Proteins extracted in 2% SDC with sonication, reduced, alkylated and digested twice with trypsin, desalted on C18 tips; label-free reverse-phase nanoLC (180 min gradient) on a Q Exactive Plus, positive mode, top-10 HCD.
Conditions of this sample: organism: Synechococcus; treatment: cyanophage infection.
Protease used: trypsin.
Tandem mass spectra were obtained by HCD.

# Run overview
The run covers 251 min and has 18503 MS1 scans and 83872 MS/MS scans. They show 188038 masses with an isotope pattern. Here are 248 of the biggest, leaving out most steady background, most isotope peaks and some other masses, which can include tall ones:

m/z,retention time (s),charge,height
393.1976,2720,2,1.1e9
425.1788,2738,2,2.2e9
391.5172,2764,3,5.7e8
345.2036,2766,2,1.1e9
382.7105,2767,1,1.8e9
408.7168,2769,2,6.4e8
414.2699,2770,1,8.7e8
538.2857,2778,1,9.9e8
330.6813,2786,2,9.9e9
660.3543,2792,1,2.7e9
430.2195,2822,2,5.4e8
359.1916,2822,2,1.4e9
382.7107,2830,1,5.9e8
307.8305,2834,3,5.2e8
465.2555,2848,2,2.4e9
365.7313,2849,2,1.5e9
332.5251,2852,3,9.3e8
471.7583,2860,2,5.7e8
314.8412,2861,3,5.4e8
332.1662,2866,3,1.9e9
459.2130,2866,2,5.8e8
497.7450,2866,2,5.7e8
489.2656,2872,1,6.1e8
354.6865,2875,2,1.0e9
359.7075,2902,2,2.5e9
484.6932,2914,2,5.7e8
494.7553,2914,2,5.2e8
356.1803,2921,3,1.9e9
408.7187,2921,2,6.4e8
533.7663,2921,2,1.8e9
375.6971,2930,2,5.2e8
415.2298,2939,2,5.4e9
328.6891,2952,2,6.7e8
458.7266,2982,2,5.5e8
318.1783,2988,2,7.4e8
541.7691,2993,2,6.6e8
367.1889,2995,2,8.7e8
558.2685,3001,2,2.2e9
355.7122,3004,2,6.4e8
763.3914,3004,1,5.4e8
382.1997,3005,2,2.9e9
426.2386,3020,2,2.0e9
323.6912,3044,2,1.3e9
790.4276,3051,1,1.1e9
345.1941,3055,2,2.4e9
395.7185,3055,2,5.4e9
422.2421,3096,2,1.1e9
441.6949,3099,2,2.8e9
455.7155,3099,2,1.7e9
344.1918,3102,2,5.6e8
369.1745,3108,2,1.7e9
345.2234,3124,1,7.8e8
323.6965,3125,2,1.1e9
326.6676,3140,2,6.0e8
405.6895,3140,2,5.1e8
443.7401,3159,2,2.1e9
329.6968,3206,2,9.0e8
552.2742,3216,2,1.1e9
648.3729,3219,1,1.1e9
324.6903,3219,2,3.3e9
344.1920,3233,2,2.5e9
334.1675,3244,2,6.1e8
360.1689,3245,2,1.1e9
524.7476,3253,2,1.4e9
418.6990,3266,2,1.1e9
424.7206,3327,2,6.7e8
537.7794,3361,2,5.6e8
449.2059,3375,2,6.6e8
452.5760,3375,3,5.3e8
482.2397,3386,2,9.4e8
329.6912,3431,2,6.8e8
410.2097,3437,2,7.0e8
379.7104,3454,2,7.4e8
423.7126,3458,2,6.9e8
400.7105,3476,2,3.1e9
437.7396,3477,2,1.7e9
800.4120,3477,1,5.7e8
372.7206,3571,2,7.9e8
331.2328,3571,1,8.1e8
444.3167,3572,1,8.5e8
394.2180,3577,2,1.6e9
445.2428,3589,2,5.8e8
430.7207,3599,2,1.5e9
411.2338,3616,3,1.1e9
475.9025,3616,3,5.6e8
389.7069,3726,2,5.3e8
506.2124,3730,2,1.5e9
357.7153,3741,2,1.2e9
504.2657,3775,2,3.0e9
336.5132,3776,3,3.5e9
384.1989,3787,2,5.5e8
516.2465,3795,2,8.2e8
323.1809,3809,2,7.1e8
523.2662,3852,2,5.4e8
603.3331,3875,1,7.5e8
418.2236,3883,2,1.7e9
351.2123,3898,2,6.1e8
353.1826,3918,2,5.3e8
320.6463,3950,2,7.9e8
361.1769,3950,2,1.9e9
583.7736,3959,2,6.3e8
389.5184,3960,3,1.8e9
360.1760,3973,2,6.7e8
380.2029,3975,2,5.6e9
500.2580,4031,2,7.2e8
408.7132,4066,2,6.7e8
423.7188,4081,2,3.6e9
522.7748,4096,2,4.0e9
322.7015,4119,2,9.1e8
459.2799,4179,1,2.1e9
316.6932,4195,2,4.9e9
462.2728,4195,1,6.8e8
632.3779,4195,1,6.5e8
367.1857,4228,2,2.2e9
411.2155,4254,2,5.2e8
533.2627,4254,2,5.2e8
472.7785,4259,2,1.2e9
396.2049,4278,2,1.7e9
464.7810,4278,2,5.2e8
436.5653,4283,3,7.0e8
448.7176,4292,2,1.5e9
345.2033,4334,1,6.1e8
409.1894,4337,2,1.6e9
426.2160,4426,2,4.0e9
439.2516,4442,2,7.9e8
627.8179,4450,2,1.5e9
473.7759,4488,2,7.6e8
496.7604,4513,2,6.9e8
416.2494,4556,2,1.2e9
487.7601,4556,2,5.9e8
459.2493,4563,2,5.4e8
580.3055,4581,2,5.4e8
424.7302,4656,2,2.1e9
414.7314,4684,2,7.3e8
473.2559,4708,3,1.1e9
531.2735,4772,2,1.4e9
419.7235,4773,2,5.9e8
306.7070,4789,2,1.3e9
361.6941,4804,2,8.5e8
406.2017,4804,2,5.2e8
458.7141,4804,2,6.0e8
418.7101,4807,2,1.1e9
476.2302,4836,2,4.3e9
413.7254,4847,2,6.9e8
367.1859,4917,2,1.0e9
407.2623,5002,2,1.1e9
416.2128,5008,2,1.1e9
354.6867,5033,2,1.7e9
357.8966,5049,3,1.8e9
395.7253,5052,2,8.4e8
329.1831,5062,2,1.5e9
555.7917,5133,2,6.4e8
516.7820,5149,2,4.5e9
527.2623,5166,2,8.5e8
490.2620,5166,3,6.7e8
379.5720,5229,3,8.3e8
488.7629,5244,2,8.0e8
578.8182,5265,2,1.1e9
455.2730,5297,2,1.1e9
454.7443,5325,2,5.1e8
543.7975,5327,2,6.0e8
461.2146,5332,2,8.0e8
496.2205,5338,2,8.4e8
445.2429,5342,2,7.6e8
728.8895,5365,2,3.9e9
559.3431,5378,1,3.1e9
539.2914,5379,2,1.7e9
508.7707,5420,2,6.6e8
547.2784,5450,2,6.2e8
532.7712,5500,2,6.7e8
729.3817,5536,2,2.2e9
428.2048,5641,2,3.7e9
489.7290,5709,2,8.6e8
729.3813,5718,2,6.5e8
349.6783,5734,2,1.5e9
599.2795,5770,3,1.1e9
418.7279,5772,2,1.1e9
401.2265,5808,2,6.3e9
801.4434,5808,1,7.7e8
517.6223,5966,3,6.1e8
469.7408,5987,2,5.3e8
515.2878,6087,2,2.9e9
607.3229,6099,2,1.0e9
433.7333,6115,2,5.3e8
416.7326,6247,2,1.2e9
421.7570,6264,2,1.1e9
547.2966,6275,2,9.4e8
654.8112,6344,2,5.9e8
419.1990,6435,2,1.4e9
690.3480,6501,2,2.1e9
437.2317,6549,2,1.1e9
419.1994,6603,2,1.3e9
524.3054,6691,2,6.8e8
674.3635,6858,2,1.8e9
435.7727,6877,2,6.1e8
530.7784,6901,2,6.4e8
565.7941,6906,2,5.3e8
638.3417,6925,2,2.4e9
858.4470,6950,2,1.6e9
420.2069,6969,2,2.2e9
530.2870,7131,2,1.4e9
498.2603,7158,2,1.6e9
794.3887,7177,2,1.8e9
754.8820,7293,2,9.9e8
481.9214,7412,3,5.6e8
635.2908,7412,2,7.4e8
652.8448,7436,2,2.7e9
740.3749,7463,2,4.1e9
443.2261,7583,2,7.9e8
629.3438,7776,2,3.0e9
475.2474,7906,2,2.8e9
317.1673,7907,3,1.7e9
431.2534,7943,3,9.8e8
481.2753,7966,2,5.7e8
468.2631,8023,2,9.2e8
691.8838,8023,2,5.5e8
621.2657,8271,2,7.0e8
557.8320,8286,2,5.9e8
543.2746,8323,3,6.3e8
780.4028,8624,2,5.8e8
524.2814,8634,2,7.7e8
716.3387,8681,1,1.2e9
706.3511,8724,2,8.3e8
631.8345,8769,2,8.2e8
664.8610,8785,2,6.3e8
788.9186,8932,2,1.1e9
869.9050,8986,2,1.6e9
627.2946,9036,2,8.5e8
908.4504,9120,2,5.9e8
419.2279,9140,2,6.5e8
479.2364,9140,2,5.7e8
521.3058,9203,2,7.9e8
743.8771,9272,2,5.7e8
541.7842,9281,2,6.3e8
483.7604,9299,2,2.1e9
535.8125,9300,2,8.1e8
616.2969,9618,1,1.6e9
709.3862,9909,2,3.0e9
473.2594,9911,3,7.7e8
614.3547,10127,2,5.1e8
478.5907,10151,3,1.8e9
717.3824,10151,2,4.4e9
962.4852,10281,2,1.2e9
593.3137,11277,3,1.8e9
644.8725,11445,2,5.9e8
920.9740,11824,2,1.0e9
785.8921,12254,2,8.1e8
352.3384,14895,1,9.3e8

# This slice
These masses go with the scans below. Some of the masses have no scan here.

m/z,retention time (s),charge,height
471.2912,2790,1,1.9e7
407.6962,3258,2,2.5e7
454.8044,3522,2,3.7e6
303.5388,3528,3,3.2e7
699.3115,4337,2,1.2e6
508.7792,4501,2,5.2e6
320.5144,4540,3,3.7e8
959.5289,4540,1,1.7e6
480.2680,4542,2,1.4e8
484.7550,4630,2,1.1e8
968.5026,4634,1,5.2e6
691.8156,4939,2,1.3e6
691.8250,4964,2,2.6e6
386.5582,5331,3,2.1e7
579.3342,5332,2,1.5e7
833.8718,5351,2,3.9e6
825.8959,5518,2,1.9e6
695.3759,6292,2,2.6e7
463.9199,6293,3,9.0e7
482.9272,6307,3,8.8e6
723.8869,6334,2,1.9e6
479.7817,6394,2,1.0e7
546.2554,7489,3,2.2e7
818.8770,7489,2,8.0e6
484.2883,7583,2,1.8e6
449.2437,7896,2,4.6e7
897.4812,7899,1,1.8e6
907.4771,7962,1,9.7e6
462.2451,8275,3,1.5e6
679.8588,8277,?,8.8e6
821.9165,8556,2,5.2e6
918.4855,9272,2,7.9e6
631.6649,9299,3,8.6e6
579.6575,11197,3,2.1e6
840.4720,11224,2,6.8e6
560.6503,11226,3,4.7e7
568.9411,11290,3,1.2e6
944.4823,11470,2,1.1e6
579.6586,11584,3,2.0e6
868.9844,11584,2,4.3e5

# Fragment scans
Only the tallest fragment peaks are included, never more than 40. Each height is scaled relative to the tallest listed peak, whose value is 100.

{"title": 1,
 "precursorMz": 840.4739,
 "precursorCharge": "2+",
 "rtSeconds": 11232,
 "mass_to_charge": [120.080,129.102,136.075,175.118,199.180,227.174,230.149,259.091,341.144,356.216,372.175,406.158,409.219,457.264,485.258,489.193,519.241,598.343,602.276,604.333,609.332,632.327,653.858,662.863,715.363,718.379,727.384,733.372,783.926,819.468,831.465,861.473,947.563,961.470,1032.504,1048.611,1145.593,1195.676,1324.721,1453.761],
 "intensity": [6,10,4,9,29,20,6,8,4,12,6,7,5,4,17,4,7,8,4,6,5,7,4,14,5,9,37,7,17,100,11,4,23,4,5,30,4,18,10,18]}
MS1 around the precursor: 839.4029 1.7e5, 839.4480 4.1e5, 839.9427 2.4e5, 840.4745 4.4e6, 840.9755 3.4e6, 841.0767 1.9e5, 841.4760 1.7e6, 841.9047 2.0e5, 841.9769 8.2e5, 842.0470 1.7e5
Labelled peaks:
120.080	imm(F)
175.118	y1
199.180	a2
227.174	b2
230.149	int(TK)
259.091	int(EE)
356.216	b3
372.175	int(IEE)
406.158	int(EEF)
409.219	y3
457.264	a4
485.258	b4
519.241	int(IEEF)
598.343	y10^2+
604.333	a5
609.332	y5
632.327	b5
653.858	y11-18^2+
662.863	y11^2+
715.363	b6-18
718.379	y12-18^2+
727.384	y12^2+
733.372	b6
783.926	y13^2+
819.468	y7
831.465	prec-18^2+
861.473	b7
947.563	y8
1048.611	y9
1195.676	y10
1324.721	y11
1453.761	y12
Likeliest peptide: IIEEFTKPLSLSFR, secure

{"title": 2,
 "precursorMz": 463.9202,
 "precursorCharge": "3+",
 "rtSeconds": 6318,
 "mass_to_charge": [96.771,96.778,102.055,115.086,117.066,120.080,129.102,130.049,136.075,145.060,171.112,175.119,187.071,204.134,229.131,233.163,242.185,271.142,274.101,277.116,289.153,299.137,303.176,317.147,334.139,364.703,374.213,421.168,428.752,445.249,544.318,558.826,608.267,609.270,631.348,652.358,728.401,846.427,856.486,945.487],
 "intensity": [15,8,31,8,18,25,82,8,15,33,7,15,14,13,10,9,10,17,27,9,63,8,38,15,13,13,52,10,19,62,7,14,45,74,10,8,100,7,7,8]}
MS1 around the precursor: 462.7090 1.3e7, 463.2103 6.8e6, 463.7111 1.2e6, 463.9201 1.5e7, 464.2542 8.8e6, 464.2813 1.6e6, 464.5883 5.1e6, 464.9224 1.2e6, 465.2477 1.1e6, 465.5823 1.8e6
Labelled peaks:
102.055	imm(E)
117.066	a2
120.080	imm(F)
145.060	b2
171.112	int(VA)
175.119	y1
187.071	int(GE)
229.131	y2-17
242.185	int(LK)
274.101	b3
277.116	int(EF)
303.176	y3
334.139	int(GEF)
364.703	y8^2+
374.213	y4
421.168	b4
428.752	y9^2+
445.249	y5
544.318	y6
558.826	y11^2+
631.348	y7
728.401	y8
846.427	b8
856.486	y9
945.487	b9
Likeliest peptide: SGEFLKPSVAAGAR, secure

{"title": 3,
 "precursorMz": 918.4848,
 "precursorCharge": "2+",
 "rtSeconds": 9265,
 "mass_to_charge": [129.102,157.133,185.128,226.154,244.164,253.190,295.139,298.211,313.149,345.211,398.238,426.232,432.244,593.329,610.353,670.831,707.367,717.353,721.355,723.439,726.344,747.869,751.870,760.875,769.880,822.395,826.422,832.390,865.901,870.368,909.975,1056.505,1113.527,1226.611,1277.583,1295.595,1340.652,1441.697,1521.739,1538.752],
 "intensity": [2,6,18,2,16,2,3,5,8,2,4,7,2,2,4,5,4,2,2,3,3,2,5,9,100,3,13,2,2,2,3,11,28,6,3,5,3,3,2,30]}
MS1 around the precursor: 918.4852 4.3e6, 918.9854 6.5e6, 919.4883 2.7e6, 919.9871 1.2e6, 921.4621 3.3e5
Labelled peaks:
129.102	y1-18
157.133	a2
185.128	b2
226.154	y2-18
244.164	y2
295.139	int(PTN-18)
298.211	b3
313.149	int(PTN)
345.211	y3
426.232	int(IPTN)
432.244	y4
593.329	b6-17
610.353	b6
670.831	y12^2+
707.367	y6
721.355	y13^2+
723.439	b7
760.875	y14-18^2+
769.880	y14^2+
822.395	y7
826.422	y15^2+
909.975	prec-17^2+
1056.505	y9
1113.527	y10
1226.611	y11
1340.652	y12
1441.697	y13
1521.739	y14-17
1538.752	y14
Likeliest peptide: ALIPTNIGPHDFQSTPK, secure

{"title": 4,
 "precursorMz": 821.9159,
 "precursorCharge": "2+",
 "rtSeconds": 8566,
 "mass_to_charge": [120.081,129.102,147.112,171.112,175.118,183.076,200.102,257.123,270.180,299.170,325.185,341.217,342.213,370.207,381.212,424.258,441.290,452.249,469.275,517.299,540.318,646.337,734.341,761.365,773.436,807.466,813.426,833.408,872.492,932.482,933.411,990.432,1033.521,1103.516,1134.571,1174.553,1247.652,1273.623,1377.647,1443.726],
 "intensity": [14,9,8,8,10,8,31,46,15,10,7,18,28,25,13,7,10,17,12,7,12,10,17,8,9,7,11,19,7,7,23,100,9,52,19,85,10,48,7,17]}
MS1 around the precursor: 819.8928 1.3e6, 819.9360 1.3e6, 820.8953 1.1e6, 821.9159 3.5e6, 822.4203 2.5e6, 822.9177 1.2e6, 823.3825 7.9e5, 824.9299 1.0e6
Labelled peaks:
129.102	y1-18
147.112	y1
171.112	int(GL)
183.076	b2-17
200.102	b2
257.123	b3
270.180	int(GLV)
299.170	int(QGL)
341.217	int(GLVA)
342.213	a4
370.207	b4
452.249	b5-17
469.275	b5
517.299	y4
646.337	y5
761.365	y6
933.411	y8
990.432	y9
1103.516	y10
1174.553	y11
1273.623	y12
1443.726	y14
Likeliest peptide: AQGLVALGGDDEQLEK, secure

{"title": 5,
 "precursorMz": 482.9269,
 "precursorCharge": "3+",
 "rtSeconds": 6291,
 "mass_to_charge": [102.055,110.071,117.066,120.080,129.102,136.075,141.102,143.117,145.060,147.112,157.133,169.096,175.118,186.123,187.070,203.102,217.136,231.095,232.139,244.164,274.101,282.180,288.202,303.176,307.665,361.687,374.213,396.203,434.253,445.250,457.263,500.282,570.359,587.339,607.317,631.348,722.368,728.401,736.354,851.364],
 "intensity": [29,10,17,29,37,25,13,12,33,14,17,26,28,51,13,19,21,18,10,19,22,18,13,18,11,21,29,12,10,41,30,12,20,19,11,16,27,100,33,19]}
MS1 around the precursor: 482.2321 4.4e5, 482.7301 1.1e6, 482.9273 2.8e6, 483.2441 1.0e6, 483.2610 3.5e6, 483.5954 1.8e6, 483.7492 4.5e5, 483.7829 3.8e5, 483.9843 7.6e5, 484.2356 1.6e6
Against scan 2, the neutral mass is about 57.02 Da heavier. Recurring here: that scan's b2, b3, y1, y3, y4, y5, y7 and y8. Shifted by that mass, divided by the ion's charge: that scan's y9^2+ to 457.263, y11^2+ to 587.339.
Labelled peaks:
102.055	imm(E)
117.066	a2
120.080	imm(F)
145.060	b2
175.118	y1
187.070	int(GE)
274.101	b3
303.176	y3
307.665	y7-17^2+
374.213	y4
445.250	y5
457.263	y9^2+
587.339	y11^2+
631.348	y7
728.401	y8
Likeliest peptide: SGEFLK(cam)PSVAAGAR, probable

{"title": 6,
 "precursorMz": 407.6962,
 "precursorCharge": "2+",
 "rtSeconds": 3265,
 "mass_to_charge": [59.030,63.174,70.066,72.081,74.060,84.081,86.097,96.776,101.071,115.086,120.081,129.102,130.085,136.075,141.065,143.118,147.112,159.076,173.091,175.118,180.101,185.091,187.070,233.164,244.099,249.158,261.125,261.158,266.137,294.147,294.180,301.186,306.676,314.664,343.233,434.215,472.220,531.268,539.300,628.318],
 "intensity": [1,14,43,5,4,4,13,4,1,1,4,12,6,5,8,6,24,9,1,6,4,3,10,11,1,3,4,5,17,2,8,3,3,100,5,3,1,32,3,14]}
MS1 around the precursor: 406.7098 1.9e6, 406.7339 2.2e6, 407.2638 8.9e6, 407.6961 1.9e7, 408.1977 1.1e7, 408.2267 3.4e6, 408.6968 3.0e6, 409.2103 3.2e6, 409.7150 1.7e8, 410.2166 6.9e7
Labelled peaks:
70.066	imm(P)
72.081	imm(V)
159.076	a2
175.118	y1
187.070	b2
266.137	y4^2+
294.180	int(PPV)
314.664	y5^2+
434.215	y3
531.268	y4
628.318	y5
Likeliest peptide: ADPPVC(cam)R, probable

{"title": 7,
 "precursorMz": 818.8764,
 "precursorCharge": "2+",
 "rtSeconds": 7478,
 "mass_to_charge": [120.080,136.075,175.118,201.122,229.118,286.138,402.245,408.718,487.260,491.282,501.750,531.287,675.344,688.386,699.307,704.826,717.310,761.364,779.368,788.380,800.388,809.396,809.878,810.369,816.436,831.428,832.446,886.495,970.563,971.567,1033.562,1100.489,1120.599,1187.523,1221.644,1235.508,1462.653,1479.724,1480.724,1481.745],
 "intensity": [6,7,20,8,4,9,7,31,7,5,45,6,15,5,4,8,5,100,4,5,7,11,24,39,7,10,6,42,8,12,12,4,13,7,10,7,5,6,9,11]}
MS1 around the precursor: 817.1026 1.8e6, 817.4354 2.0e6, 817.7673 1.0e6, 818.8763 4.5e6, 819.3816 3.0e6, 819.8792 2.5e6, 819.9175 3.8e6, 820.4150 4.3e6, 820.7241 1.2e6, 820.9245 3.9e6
Labelled peaks:
120.080	imm(F)
175.118	y1
201.122	a2
229.118	b2
286.138	b3
402.245	y3
501.750	y8^2+
531.287	y4
704.826	y12^2+
761.364	y13^2+
809.878	prec-18^2+
810.369	prec-17^2+
816.436	y6
1100.489	y9-17
1187.523	y10-17
1235.508	b11
Likeliest peptide: DLGFSDADREENIR, secure

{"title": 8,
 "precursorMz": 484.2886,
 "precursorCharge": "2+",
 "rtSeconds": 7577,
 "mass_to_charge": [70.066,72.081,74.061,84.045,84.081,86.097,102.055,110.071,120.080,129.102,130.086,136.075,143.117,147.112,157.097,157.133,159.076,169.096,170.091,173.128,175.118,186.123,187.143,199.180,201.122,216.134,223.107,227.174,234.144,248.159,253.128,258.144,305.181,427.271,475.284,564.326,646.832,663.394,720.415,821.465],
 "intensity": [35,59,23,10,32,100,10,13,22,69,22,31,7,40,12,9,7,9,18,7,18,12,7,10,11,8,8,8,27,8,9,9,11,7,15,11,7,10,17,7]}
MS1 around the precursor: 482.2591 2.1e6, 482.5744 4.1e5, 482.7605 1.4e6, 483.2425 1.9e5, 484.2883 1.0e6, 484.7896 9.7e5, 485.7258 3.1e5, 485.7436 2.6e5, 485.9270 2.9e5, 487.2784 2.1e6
Labelled peaks:
72.081	imm(V)
74.061	imm(T)
84.081	imm(K-17)
86.097	imm(L/I)
120.080	imm(F)
129.102	y1-18
130.086	y1-17
147.112	y1
157.097	int(VG)
159.076	int(GT)
248.159	y2
258.144	int(VGT)
305.181	y3
475.284	prec-18^2+
564.326	b4
663.394	b5
720.415	b6
821.465	b7
Likeliest peptide: RFLFVGTK, secure

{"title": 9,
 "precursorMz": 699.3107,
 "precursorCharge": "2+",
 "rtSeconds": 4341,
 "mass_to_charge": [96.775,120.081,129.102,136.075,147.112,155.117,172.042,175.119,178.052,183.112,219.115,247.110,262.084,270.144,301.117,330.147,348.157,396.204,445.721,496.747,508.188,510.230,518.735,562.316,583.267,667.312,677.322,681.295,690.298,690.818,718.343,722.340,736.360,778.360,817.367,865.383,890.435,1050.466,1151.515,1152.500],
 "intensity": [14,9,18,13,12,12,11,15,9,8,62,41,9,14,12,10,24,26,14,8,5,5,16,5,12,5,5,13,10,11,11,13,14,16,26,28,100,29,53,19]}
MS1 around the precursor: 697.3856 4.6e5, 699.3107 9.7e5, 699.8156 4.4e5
Labelled peaks:
129.102	y1-18
147.112	y1
183.112	b2-64
219.115	a2
247.110	b2
262.084	int(TC(cam))
330.147	b3-18
348.157	b3
445.721	y9^2+
508.188	b4
562.316	y6
667.312	prec-64^2+
722.340	y7
890.435	y9
1050.466	y10
1151.515	y11
Likeliest peptide: M(ox)VTC(cam)PAC(cam)GTASVK, secure

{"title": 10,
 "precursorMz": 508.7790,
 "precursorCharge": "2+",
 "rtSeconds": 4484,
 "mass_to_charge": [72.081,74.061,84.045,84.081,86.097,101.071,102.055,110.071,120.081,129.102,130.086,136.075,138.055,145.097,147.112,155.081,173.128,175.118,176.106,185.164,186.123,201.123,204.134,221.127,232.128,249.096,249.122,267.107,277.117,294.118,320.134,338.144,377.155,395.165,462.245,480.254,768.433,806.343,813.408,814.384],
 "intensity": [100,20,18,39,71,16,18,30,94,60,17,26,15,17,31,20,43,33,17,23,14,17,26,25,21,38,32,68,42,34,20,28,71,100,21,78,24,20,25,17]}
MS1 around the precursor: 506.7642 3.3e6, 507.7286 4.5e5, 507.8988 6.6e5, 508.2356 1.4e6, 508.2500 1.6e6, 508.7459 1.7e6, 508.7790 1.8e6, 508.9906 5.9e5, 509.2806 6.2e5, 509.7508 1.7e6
Labelled peaks: -
Likeliest peptide: no peptide assigned

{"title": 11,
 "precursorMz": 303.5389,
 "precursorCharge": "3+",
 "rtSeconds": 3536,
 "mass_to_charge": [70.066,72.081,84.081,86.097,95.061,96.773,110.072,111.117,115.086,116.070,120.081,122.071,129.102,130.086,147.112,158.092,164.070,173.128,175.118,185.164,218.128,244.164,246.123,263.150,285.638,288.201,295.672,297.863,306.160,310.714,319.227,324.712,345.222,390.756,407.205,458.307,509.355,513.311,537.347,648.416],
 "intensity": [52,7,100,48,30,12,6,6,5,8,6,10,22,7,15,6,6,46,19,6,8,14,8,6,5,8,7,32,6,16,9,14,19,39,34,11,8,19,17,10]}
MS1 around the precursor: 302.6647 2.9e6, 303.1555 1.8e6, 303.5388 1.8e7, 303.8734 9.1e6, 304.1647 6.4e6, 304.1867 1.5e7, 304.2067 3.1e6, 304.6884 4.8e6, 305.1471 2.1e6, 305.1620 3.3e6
Labelled peaks:
70.066	imm(P)
84.081	imm(K-17)
86.097	imm(L/I)
129.102	y1-18
130.086	y1-17
147.112	y1
244.164	y2
297.863	prec-17^3+
324.712	b6-17^2+
390.756	y7^2+
648.416	b6-17
Likeliest peptide: KLRPGLPK, probable

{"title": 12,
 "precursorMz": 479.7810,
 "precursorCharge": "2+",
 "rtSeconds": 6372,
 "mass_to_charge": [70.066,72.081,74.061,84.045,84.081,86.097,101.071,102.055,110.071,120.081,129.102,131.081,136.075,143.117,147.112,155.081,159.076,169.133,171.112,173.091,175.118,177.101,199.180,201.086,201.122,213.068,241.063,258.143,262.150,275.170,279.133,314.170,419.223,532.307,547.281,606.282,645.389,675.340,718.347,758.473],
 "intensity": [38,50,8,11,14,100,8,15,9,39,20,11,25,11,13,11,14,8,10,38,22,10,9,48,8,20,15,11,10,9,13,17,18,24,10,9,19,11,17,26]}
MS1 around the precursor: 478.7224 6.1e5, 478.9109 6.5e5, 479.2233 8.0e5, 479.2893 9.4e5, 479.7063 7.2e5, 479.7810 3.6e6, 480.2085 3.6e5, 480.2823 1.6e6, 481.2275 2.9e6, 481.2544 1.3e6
Labelled peaks:
84.045	imm(E-18)
84.081	imm(K-17)
86.097	imm(L/I)
101.071	imm(Q)
102.055	imm(E)
129.102	y1-18
147.112	y1
173.091	a2
201.086	b2
201.122	int(LS)
258.143	y2-17
275.170	y2
314.170	b3
419.223	y4
532.307	y5
645.389	y6
758.473	y7
Likeliest peptide: AELLLSGQK, secure

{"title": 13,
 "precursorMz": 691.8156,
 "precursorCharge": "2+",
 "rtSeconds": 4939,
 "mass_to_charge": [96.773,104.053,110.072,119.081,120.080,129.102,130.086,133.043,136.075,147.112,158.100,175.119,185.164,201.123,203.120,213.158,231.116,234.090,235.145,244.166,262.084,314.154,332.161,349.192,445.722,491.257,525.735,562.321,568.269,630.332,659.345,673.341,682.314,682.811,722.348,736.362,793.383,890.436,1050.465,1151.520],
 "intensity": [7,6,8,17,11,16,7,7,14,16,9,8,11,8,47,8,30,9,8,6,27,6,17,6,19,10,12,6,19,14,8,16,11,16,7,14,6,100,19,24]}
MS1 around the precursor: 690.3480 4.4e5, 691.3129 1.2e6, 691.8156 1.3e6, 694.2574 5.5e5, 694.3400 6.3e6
Labelled peaks:
104.053	imm(M)
129.102	y1-18
130.086	y1-17
133.043	imm(C(cam))
147.112	y1
201.123	int(VT)
203.120	a2
231.116	b2
234.090	int(TC(cam)-28)
262.084	int(TC(cam))
314.154	b3-18
332.161	b3
445.722	y9^2+
525.735	y10^2+
562.321	y6
682.314	prec-18^2+
682.811	prec-18^2+ iso1
722.348	y7
793.383	y8
890.436	y9
1050.465	y10
1151.520	y11
Likeliest peptide: MVTC(cam)PAC(cam)GTASVK isolated at M+1, secure

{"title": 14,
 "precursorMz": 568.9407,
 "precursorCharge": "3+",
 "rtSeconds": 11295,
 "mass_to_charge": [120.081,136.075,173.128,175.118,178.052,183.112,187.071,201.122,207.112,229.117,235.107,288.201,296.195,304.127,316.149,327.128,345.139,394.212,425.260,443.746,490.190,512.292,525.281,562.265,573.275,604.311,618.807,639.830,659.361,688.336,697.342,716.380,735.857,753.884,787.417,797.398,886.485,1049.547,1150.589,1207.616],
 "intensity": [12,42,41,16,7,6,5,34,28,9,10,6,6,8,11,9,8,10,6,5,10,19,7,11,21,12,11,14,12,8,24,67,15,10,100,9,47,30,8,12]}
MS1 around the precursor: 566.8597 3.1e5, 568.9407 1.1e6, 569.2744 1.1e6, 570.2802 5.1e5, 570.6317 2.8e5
Labelled peaks:
120.081	imm(F)
136.075	imm(Y)
175.118	y1
207.112	a2
235.107	b2
304.127	b3-18
562.265	y9^2+
573.275	y4
618.807	y10^2+
735.857	y12^2+
Likeliest peptide: AYSFLGQDHLPWDR, probable

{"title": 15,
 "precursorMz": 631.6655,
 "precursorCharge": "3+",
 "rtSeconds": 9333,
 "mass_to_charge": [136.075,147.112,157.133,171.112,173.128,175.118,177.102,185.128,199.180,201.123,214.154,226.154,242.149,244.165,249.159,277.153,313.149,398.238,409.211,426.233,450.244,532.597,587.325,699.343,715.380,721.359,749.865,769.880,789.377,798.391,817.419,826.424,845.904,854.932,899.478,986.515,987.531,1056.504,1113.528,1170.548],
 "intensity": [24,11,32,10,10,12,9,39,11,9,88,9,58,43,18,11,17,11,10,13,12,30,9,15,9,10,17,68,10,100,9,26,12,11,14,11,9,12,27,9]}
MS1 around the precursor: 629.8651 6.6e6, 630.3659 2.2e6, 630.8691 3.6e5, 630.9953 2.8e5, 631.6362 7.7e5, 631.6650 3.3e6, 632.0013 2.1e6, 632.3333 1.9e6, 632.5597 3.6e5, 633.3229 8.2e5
Relative to scan 3, this peptide measures about 57.02 Da heavier. Recurring here: that scan's b2 and y2. Moved by the same mass, divided by the ion's charge: scan 3's y9 to 1113.528, y10 to 1170.548, y12^2+ to 699.343, y13^2+ to 749.865, y14^2+ to 798.391.
Labelled peaks:
147.112	y1
157.133	a2
185.128	b2
226.154	y2-18
244.165	y2
313.149	int(PTN)
426.233	int(IPTN)
532.597	y14^3+
699.343	y12^2+
749.865	y13^2+
798.391	y14^2+
854.932	y15^2+
1113.528	y9
1170.548	y10
Likeliest peptide: ALIPTNIGPH(cam)DFQSTPK, uncertain; ALIPTNIGPHD(cam)FQSTPK, outside chance
Localization is not certain.

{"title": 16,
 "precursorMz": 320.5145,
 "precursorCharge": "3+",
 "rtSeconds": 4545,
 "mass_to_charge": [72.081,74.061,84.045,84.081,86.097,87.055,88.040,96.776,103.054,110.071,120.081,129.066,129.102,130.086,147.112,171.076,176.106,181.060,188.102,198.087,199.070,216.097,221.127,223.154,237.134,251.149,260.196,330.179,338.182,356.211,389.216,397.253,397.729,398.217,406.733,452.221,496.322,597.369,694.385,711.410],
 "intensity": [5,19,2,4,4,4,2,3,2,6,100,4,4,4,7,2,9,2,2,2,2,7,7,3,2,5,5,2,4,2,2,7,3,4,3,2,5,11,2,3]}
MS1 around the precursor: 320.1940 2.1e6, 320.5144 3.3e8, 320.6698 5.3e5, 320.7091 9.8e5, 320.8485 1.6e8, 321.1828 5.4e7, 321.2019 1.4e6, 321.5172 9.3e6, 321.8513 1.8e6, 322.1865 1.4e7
Labelled peaks:
72.081	imm(V)
74.061	y1^2+
84.081	imm(K-17)
86.097	imm(L/I)
87.055	imm(N)
110.071	imm(H)
120.081	imm(F)
129.102	y1-18
130.086	y1-17
147.112	y1
188.102	int(TN-28)
198.087	int(TN-18)
216.097	int(TN)
221.127	a2
223.154	int(HI-28)
237.134	int(VH)
251.149	int(HI)
260.196	y2
338.182	int(TVH)
356.211	y6^2+
397.253	y3
397.729	y7-18^2+
406.733	y7^2+
452.221	int(NTVH)
496.322	y4
597.369	y5
694.385	y6-17
711.410	y6
Likeliest peptide: FTNTVHIK, secure

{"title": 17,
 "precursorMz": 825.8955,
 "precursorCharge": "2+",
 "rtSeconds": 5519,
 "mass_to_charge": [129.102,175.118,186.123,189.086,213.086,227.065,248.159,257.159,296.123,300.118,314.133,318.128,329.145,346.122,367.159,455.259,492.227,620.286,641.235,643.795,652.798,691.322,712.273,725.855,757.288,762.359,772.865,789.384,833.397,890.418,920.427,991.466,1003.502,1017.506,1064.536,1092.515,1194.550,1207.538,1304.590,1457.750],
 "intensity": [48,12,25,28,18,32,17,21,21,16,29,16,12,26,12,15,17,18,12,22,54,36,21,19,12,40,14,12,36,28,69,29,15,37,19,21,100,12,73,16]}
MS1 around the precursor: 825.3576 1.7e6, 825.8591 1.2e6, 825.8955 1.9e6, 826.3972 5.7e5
Labelled peaks:
175.118	y1
329.145	b4
725.855	y13^2+
757.288	y6
1194.550	y10
Likeliest peptide: AEAGKPLQVYSGC(cam)DR, probable

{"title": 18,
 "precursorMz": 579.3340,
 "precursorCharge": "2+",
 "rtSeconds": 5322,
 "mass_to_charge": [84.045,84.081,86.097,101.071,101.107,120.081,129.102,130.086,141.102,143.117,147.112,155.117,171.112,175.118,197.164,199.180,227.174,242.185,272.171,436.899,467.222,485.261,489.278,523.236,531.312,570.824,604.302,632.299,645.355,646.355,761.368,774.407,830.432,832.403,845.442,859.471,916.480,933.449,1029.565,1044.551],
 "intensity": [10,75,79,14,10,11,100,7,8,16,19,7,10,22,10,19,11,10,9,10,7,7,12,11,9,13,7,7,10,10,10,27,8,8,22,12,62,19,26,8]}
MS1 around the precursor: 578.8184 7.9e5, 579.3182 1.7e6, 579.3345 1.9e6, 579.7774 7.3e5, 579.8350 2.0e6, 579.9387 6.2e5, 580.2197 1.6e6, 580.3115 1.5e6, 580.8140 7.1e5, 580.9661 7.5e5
Labelled peaks:
84.081	imm(K-17)
86.097	imm(L/I)
101.107	a1
175.118	y1
242.185	b2
489.278	y4
570.824	prec-17^2+
604.302	y5
774.407	y7
845.442	y8
916.480	y9
1029.565	y10
Likeliest peptide: KLAAGLDNVTR, secure

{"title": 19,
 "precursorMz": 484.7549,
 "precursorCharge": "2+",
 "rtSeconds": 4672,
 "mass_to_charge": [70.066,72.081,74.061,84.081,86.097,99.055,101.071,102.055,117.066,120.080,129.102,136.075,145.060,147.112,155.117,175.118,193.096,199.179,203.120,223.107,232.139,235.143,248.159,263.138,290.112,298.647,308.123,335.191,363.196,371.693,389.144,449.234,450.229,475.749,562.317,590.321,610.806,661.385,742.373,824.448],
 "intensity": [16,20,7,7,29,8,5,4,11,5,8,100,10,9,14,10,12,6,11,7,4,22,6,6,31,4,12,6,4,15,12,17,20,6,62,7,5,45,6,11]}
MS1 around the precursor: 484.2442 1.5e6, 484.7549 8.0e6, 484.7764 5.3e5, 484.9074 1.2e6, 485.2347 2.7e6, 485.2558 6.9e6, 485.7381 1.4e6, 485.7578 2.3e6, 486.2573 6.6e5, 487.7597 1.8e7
Labelled peaks:
72.081	imm(V)
74.061	imm(T)
84.081	imm(K-17)
86.097	imm(L/I)
117.066	a2
129.102	y1-18
136.075	imm(Y)
145.060	b2
147.112	y1
235.143	int(YV-28)
248.159	y2
263.138	int(YV)
290.112	b3-18
308.123	b3
335.191	y3
449.234	y4
475.749	prec-18^2+
562.317	y5
661.385	y6
824.448	y7
Likeliest peptide: GSYVLNSTK, secure

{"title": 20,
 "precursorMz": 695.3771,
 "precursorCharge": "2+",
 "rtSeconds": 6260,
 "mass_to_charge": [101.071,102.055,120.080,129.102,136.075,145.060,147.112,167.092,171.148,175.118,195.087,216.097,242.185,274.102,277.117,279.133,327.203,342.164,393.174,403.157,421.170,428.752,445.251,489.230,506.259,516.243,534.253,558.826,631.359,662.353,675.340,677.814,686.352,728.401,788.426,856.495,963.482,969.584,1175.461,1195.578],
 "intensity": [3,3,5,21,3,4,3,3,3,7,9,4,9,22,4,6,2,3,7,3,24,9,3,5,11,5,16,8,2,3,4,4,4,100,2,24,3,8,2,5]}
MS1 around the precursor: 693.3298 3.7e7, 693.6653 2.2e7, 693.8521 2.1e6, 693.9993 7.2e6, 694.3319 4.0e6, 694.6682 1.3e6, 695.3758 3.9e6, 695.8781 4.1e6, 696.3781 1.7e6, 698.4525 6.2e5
The same neutral mass as scan 2, at another charge. Recurring here: that scan's b3, b4, y1, y5, y8, y9, y9^2+ and y11^2+.
Labelled peaks:
102.055	imm(E)
120.080	imm(F)
145.060	b2
175.118	y1
242.185	int(LK)
274.102	b3
277.117	int(EF)
393.174	a4
403.157	b4-18
421.170	b4
428.752	y9^2+
445.251	y5
506.259	a5
516.243	b5-18
534.253	b5
558.826	y11^2+
662.353	b6
728.401	y8
856.495	y9
969.584	y10
Likeliest peptide: SGEFLKPSVAAGAR, secure

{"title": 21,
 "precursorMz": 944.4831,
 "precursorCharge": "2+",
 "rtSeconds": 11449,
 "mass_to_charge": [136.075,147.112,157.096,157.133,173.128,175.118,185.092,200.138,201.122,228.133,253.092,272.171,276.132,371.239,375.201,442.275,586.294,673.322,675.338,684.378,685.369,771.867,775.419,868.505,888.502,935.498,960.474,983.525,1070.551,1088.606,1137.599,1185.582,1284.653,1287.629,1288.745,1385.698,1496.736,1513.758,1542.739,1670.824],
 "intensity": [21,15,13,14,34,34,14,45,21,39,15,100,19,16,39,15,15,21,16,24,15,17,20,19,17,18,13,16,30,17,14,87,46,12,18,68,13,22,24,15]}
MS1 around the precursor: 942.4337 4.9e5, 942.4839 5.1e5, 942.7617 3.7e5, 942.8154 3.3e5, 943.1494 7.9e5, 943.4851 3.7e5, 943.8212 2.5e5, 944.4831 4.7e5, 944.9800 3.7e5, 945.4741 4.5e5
Labelled peaks:
173.128	int(TV-28)
175.118	y1
200.138	a2
201.122	int(TV)
228.133	b2
272.171	y2
276.132	int(FQ)
371.239	y3
375.201	b3
442.275	y4
586.294	b5-18
684.378	y6
685.369	b6-18
868.505	y8
983.525	y9
1070.551	y10
1185.582	y11
1284.653	y12
1385.698	y13
1496.736	y14-17
1513.758	y14
Likeliest peptide: NLFQTVDSDALNQAVPR, secure

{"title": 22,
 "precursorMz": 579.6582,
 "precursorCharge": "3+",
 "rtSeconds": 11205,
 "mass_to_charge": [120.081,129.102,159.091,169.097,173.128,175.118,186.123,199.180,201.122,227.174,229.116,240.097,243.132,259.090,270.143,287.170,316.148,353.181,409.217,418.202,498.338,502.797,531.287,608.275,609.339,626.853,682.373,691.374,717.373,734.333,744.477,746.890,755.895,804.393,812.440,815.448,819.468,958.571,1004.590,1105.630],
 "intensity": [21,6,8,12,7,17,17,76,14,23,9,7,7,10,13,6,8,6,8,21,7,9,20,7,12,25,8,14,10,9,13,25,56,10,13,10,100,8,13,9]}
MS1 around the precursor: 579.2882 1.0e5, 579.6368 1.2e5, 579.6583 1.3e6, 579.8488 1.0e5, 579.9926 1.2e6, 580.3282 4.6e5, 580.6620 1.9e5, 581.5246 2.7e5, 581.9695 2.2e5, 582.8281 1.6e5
Relative to scan 1, the neutral mass is about 57.02 Da heavier. Recurring here: scan 1's b2, y1, y3 and y7. Shifted by that mass, divided by the ion's charge: scan 1's y8 to 1004.590, y9 to 1105.630, y10^2+ to 626.853, y11^2+ to 691.374, y12^2+ to 755.895.
Labelled peaks:
120.081	imm(F)
173.128	int(LS-28)
175.118	y1
199.180	a2
201.122	int(LS)
227.174	b2
243.132	int(IE)
259.090	int(EE)
287.170	int(TK(cam))
409.217	y3
502.797	y8^2+
531.287	int(FTK(cam)P)
626.853	y10^2+
682.373	y11-18^2+
691.374	y11^2+
746.890	y12-18^2+
755.895	y12^2+
812.440	y13^2+
819.468	y7
1004.590	y8
1105.630	y9
Likeliest peptide: IIEEFTK(cam)PLSLSFR, probable

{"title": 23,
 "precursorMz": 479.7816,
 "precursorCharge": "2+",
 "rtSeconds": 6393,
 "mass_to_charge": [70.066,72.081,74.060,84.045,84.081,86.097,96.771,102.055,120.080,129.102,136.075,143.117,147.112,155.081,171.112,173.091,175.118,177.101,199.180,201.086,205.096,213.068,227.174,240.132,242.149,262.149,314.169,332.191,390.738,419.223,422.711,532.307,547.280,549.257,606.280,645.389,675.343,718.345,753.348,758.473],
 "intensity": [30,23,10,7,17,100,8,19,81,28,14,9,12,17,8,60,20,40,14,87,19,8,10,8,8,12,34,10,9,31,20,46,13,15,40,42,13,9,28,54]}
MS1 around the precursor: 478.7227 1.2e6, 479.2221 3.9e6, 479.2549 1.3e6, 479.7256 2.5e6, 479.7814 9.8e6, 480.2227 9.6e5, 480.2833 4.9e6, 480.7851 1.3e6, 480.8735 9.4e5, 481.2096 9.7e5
The same precursor as scan 12 and at about the same time. Recurring here: that scan's b2, b3, y1, y4, y5, y6 and y7.
Labelled peaks:
84.045	imm(E-18)
84.081	imm(K-17)
86.097	imm(L/I)
102.055	imm(E)
129.102	y1-18
147.112	y1
173.091	a2
199.180	int(LL-28)
201.086	b2
227.174	int(LL)
314.169	b3
332.191	y3
419.223	y4
532.307	y5
645.389	y6
758.473	y7
Likeliest peptide: AELLLSGQK, secure

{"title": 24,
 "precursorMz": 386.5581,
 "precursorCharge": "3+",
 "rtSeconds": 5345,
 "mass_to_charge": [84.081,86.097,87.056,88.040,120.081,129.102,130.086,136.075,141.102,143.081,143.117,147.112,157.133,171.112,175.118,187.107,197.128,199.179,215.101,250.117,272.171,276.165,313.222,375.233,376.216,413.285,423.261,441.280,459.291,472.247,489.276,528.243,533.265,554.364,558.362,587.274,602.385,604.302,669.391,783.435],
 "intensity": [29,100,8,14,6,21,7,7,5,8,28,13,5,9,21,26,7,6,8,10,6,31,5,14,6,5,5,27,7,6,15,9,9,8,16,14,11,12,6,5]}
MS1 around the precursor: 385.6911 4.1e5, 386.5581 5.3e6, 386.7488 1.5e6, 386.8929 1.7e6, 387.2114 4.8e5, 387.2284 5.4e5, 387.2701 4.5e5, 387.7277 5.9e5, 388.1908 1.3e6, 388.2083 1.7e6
Same neutral mass as scan 18, at another charge and at about the same time. Recurring here: that scan's y1, y4 and y5.
Labelled peaks:
84.081	imm(K-17)
86.097	imm(L/I)
87.056	imm(N)
88.040	imm(D)
143.081	int(AA)
143.117	int(GL-28)
171.112	int(GL)
175.118	y1
276.165	y2
313.222	b3
375.233	y3
413.285	a5
441.280	b5
472.247	y4-17
489.276	y4
554.364	b6
587.274	y5-17
604.302	y5
669.391	b7
783.435	b8
Likeliest peptide: KLAAGLDNVTR, secure

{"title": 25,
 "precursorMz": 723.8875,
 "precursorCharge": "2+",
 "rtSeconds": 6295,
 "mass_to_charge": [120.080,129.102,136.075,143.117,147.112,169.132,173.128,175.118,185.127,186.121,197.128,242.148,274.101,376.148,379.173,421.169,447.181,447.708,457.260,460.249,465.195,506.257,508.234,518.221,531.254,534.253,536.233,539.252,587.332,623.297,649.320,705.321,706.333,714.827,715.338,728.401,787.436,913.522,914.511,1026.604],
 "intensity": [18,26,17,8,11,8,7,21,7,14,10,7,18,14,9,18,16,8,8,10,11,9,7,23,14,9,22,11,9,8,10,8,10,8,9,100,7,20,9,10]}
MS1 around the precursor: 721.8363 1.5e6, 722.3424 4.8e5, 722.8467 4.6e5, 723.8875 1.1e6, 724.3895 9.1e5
Labelled peaks:
120.080	imm(F)
175.118	y1
242.148	int(VAA)
274.101	b3
421.169	b4
457.260	y9^2+
506.257	a5
534.253	b5
587.332	y11^2+
728.401	y8
913.522	y9
1026.604	y10
Likeliest peptide: SGEFLK(cam)PSVAAGAR, uncertain

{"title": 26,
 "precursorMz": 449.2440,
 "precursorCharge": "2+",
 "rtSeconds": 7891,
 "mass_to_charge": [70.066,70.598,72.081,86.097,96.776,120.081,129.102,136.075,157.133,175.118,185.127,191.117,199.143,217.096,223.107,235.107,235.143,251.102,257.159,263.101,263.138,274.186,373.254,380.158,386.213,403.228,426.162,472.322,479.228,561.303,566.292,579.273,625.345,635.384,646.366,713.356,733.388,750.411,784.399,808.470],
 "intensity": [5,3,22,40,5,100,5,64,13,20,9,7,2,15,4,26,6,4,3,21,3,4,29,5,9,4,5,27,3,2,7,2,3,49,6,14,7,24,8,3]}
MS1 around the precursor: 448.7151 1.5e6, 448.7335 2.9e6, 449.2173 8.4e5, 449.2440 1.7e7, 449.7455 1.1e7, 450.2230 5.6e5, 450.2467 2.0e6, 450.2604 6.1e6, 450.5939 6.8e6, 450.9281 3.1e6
Labelled peaks:
72.081	imm(V)
120.081	imm(F)
136.075	imm(Y)
175.118	y1
199.143	int(VV)
235.107	a2
235.143	int(YV-28)
257.159	y2-17
263.101	b2
263.138	int(YV)
274.186	y2
373.254	y3
426.162	b3
472.322	y4
635.384	y5
733.388	y6-17
750.411	y6
Likeliest peptide: FDYVVVR, secure

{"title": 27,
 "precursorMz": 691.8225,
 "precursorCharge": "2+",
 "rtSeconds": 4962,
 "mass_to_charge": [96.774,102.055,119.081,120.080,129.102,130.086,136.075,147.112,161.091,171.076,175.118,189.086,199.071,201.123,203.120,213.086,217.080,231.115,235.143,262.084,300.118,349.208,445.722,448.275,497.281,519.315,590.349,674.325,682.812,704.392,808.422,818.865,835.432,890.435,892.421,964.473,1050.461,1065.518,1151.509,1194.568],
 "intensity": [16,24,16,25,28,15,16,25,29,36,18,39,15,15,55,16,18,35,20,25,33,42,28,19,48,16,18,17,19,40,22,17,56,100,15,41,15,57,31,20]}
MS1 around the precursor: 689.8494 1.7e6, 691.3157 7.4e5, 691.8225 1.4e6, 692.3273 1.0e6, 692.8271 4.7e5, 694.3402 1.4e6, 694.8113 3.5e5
Labelled peaks:
129.102	y1-18
130.086	y1-17
147.112	y1
203.120	a2
231.115	b2
445.722	y9^2+
890.435	y9
1050.461	y10
1151.509	y11
Likeliest peptide: MVTC(cam)PAC(cam)GTASVK isolated at M+1, favoured

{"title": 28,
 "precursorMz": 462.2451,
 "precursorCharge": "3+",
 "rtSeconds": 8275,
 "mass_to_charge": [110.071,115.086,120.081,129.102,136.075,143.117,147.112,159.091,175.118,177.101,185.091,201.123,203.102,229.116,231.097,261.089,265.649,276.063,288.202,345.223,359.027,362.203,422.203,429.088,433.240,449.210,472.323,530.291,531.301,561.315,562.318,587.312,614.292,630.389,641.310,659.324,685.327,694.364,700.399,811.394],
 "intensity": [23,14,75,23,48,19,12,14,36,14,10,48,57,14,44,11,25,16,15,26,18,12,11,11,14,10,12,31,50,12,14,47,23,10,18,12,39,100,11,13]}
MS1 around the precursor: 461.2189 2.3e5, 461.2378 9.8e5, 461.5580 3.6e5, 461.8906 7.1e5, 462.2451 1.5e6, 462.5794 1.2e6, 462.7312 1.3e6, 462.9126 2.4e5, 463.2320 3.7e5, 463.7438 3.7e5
Labelled peaks:
110.071	imm(H)
120.081	imm(F)
129.102	y1-18
147.112	y1
265.649	y6^2+
362.203	y4
433.240	y5
449.210	b4-18
530.291	y6
587.312	y7
614.292	b5
685.327	b6
700.399	y8
Likeliest peptide: HDLTFALGPAGTGK, secure

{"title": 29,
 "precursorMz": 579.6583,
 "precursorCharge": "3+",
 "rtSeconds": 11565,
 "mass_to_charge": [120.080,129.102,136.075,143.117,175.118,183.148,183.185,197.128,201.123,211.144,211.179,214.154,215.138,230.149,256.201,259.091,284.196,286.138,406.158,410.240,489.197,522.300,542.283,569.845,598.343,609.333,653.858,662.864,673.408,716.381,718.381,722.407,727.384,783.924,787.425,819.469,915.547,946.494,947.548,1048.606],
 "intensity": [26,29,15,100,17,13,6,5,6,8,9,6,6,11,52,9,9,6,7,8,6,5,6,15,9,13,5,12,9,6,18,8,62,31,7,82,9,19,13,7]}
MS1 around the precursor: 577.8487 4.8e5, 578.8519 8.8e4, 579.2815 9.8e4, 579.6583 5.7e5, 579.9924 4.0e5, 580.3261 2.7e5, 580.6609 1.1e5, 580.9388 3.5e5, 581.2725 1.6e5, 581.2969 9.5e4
Relative to scan 1, the neutral mass is about 57.02 Da heavier. Recurring here: that scan's y1, y5, y7, y9, y10^2+, y11^2+, y12^2+ and y13^2+. Shifted by that mass: that scan's b2 to 284.196, b4 to 542.283.
Labelled peaks:
120.080	imm(F)
143.117	a1
175.118	y1
183.148	int(PL-28)
201.123	int(LS)
211.144	int(PL)
230.149	int(TK)
256.201	a2
259.091	int(EE)
284.196	b2
406.158	int(EEF)
410.240	y7^2+
522.300	y4
542.283	b4
598.343	y10^2+
609.333	y5
653.858	y11-18^2+
662.864	y11^2+
718.381	y12-18^2+
727.384	y12^2+
783.924	y13^2+
819.469	y7
1048.606	y9
Likeliest peptide: (cam)-IIEEFTKPLSLSFR, probable

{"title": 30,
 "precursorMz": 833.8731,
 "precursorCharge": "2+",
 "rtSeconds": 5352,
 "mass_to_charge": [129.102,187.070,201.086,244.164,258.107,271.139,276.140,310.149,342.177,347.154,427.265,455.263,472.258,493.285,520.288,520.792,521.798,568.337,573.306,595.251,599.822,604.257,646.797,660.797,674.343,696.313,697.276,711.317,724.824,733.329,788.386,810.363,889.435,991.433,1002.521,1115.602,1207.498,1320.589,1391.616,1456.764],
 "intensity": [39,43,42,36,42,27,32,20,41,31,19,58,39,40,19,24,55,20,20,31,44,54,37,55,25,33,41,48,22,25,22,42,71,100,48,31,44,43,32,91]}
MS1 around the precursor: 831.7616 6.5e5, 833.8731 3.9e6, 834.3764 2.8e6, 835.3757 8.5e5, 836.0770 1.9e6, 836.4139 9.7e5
Labelled peaks:
201.086	y2-18
258.107	y3-18
347.154	y4
472.258	b4
573.306	b5
595.251	b11-18^2+
604.257	b11^2+
660.797	b12^2+
674.343	b6
696.313	b13^2+
724.824	b14^2+
1207.498	b11
1320.589	b12
1391.616	b13
Likeliest peptide: KMP(ox)VTTGDC(cam)SNIAGEA, favoured; KM(ox)PVTTGDC(cam)SNIAGEA, outside chance
Localization is not certain.

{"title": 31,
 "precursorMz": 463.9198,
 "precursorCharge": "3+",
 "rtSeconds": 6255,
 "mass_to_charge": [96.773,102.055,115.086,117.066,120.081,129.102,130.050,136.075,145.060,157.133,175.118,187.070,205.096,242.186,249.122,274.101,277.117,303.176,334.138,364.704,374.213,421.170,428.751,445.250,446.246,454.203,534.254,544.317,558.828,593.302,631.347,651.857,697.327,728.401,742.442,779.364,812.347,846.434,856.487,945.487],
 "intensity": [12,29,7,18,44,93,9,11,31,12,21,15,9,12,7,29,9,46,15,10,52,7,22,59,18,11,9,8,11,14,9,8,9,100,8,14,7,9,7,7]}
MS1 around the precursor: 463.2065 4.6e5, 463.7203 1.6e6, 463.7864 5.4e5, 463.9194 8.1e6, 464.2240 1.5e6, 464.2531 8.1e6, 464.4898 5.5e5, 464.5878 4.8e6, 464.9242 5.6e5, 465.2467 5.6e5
The same precursor as scan 2. The peaks in common include scan 2's y5, y6, y7, y8, y8^2+, y9, y9^2+ and y11^2+.
Labelled peaks:
102.055	imm(E)
117.066	a2
120.081	imm(F)
145.060	b2
175.118	y1
187.070	int(GE)
242.186	int(LK)
249.122	int(EF-28)
274.101	b3
277.117	int(EF)
303.176	y3
334.138	int(GEF)
364.704	y8^2+
374.213	y4
421.170	b4
428.751	y9^2+
445.250	y5
534.254	b5
544.317	y6
558.828	y11^2+
631.347	y7
651.857	y13^2+
728.401	y8
846.434	b8
856.487	y9
Likeliest peptide: SGEFLKPSVAAGAR, secure

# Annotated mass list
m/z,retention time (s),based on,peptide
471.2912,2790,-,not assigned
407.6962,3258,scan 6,ADPPVC(cam)R
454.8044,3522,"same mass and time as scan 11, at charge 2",KLRPGLPK
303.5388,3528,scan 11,KLRPGLPK
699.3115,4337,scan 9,M(ox)VTC(cam)PAC(cam)GTASVK
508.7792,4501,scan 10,not assigned
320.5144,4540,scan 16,FTNTVHIK
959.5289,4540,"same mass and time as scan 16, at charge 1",FTNTVHIK
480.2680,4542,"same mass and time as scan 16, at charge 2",FTNTVHIK
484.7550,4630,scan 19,GSYVLNSTK
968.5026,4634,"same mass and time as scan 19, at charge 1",GSYVLNSTK
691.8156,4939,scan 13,MVTC(cam)PAC(cam)GTASVK isolated at M+1
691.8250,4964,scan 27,MVTC(cam)PAC(cam)GTASVK isolated at M+1 (uncertain)
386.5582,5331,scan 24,KLAAGLDNVTR
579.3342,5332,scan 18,KLAAGLDNVTR
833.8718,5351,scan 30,KMP(ox)VTTGDC(cam)SNIAGEA (site uncertain)
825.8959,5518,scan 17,AEAGKPLQVYSGC(cam)DR
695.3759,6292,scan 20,SGEFLKPSVAAGAR
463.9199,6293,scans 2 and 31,SGEFLKPSVAAGAR
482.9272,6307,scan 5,SGEFLK(cam)PSVAAGAR
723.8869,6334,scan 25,SGEFLK(cam)PSVAAGAR (only a guess)
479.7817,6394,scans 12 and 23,AELLLSGQK
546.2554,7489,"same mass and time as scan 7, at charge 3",DLGFSDADREENIR
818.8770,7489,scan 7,DLGFSDADREENIR
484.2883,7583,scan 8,RFLFVGTK
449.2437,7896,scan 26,FDYVVVR
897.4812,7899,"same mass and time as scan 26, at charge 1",FDYVVVR
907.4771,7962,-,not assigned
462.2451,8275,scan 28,HDLTFALGPAGTGK
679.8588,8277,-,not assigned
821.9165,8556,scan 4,AQGLVALGGDDEQLEK
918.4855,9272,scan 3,ALIPTNIGPHDFQSTPK
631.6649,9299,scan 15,ALIPTNIGPH(cam)DFQSTPK (uncertain)
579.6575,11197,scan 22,IIEEFTK(cam)PLSLSFR
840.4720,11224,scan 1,IIEEFTKPLSLSFR
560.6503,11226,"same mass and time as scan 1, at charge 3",IIEEFTKPLSLSFR
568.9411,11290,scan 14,AYSFLGQDHLPWDR
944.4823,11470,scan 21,NLFQTVDSDALNQAVPR
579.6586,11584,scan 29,(cam)-IIEEFTKPLSLSFR
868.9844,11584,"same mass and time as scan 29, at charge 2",(cam)-IIEEFTKPLSLSFR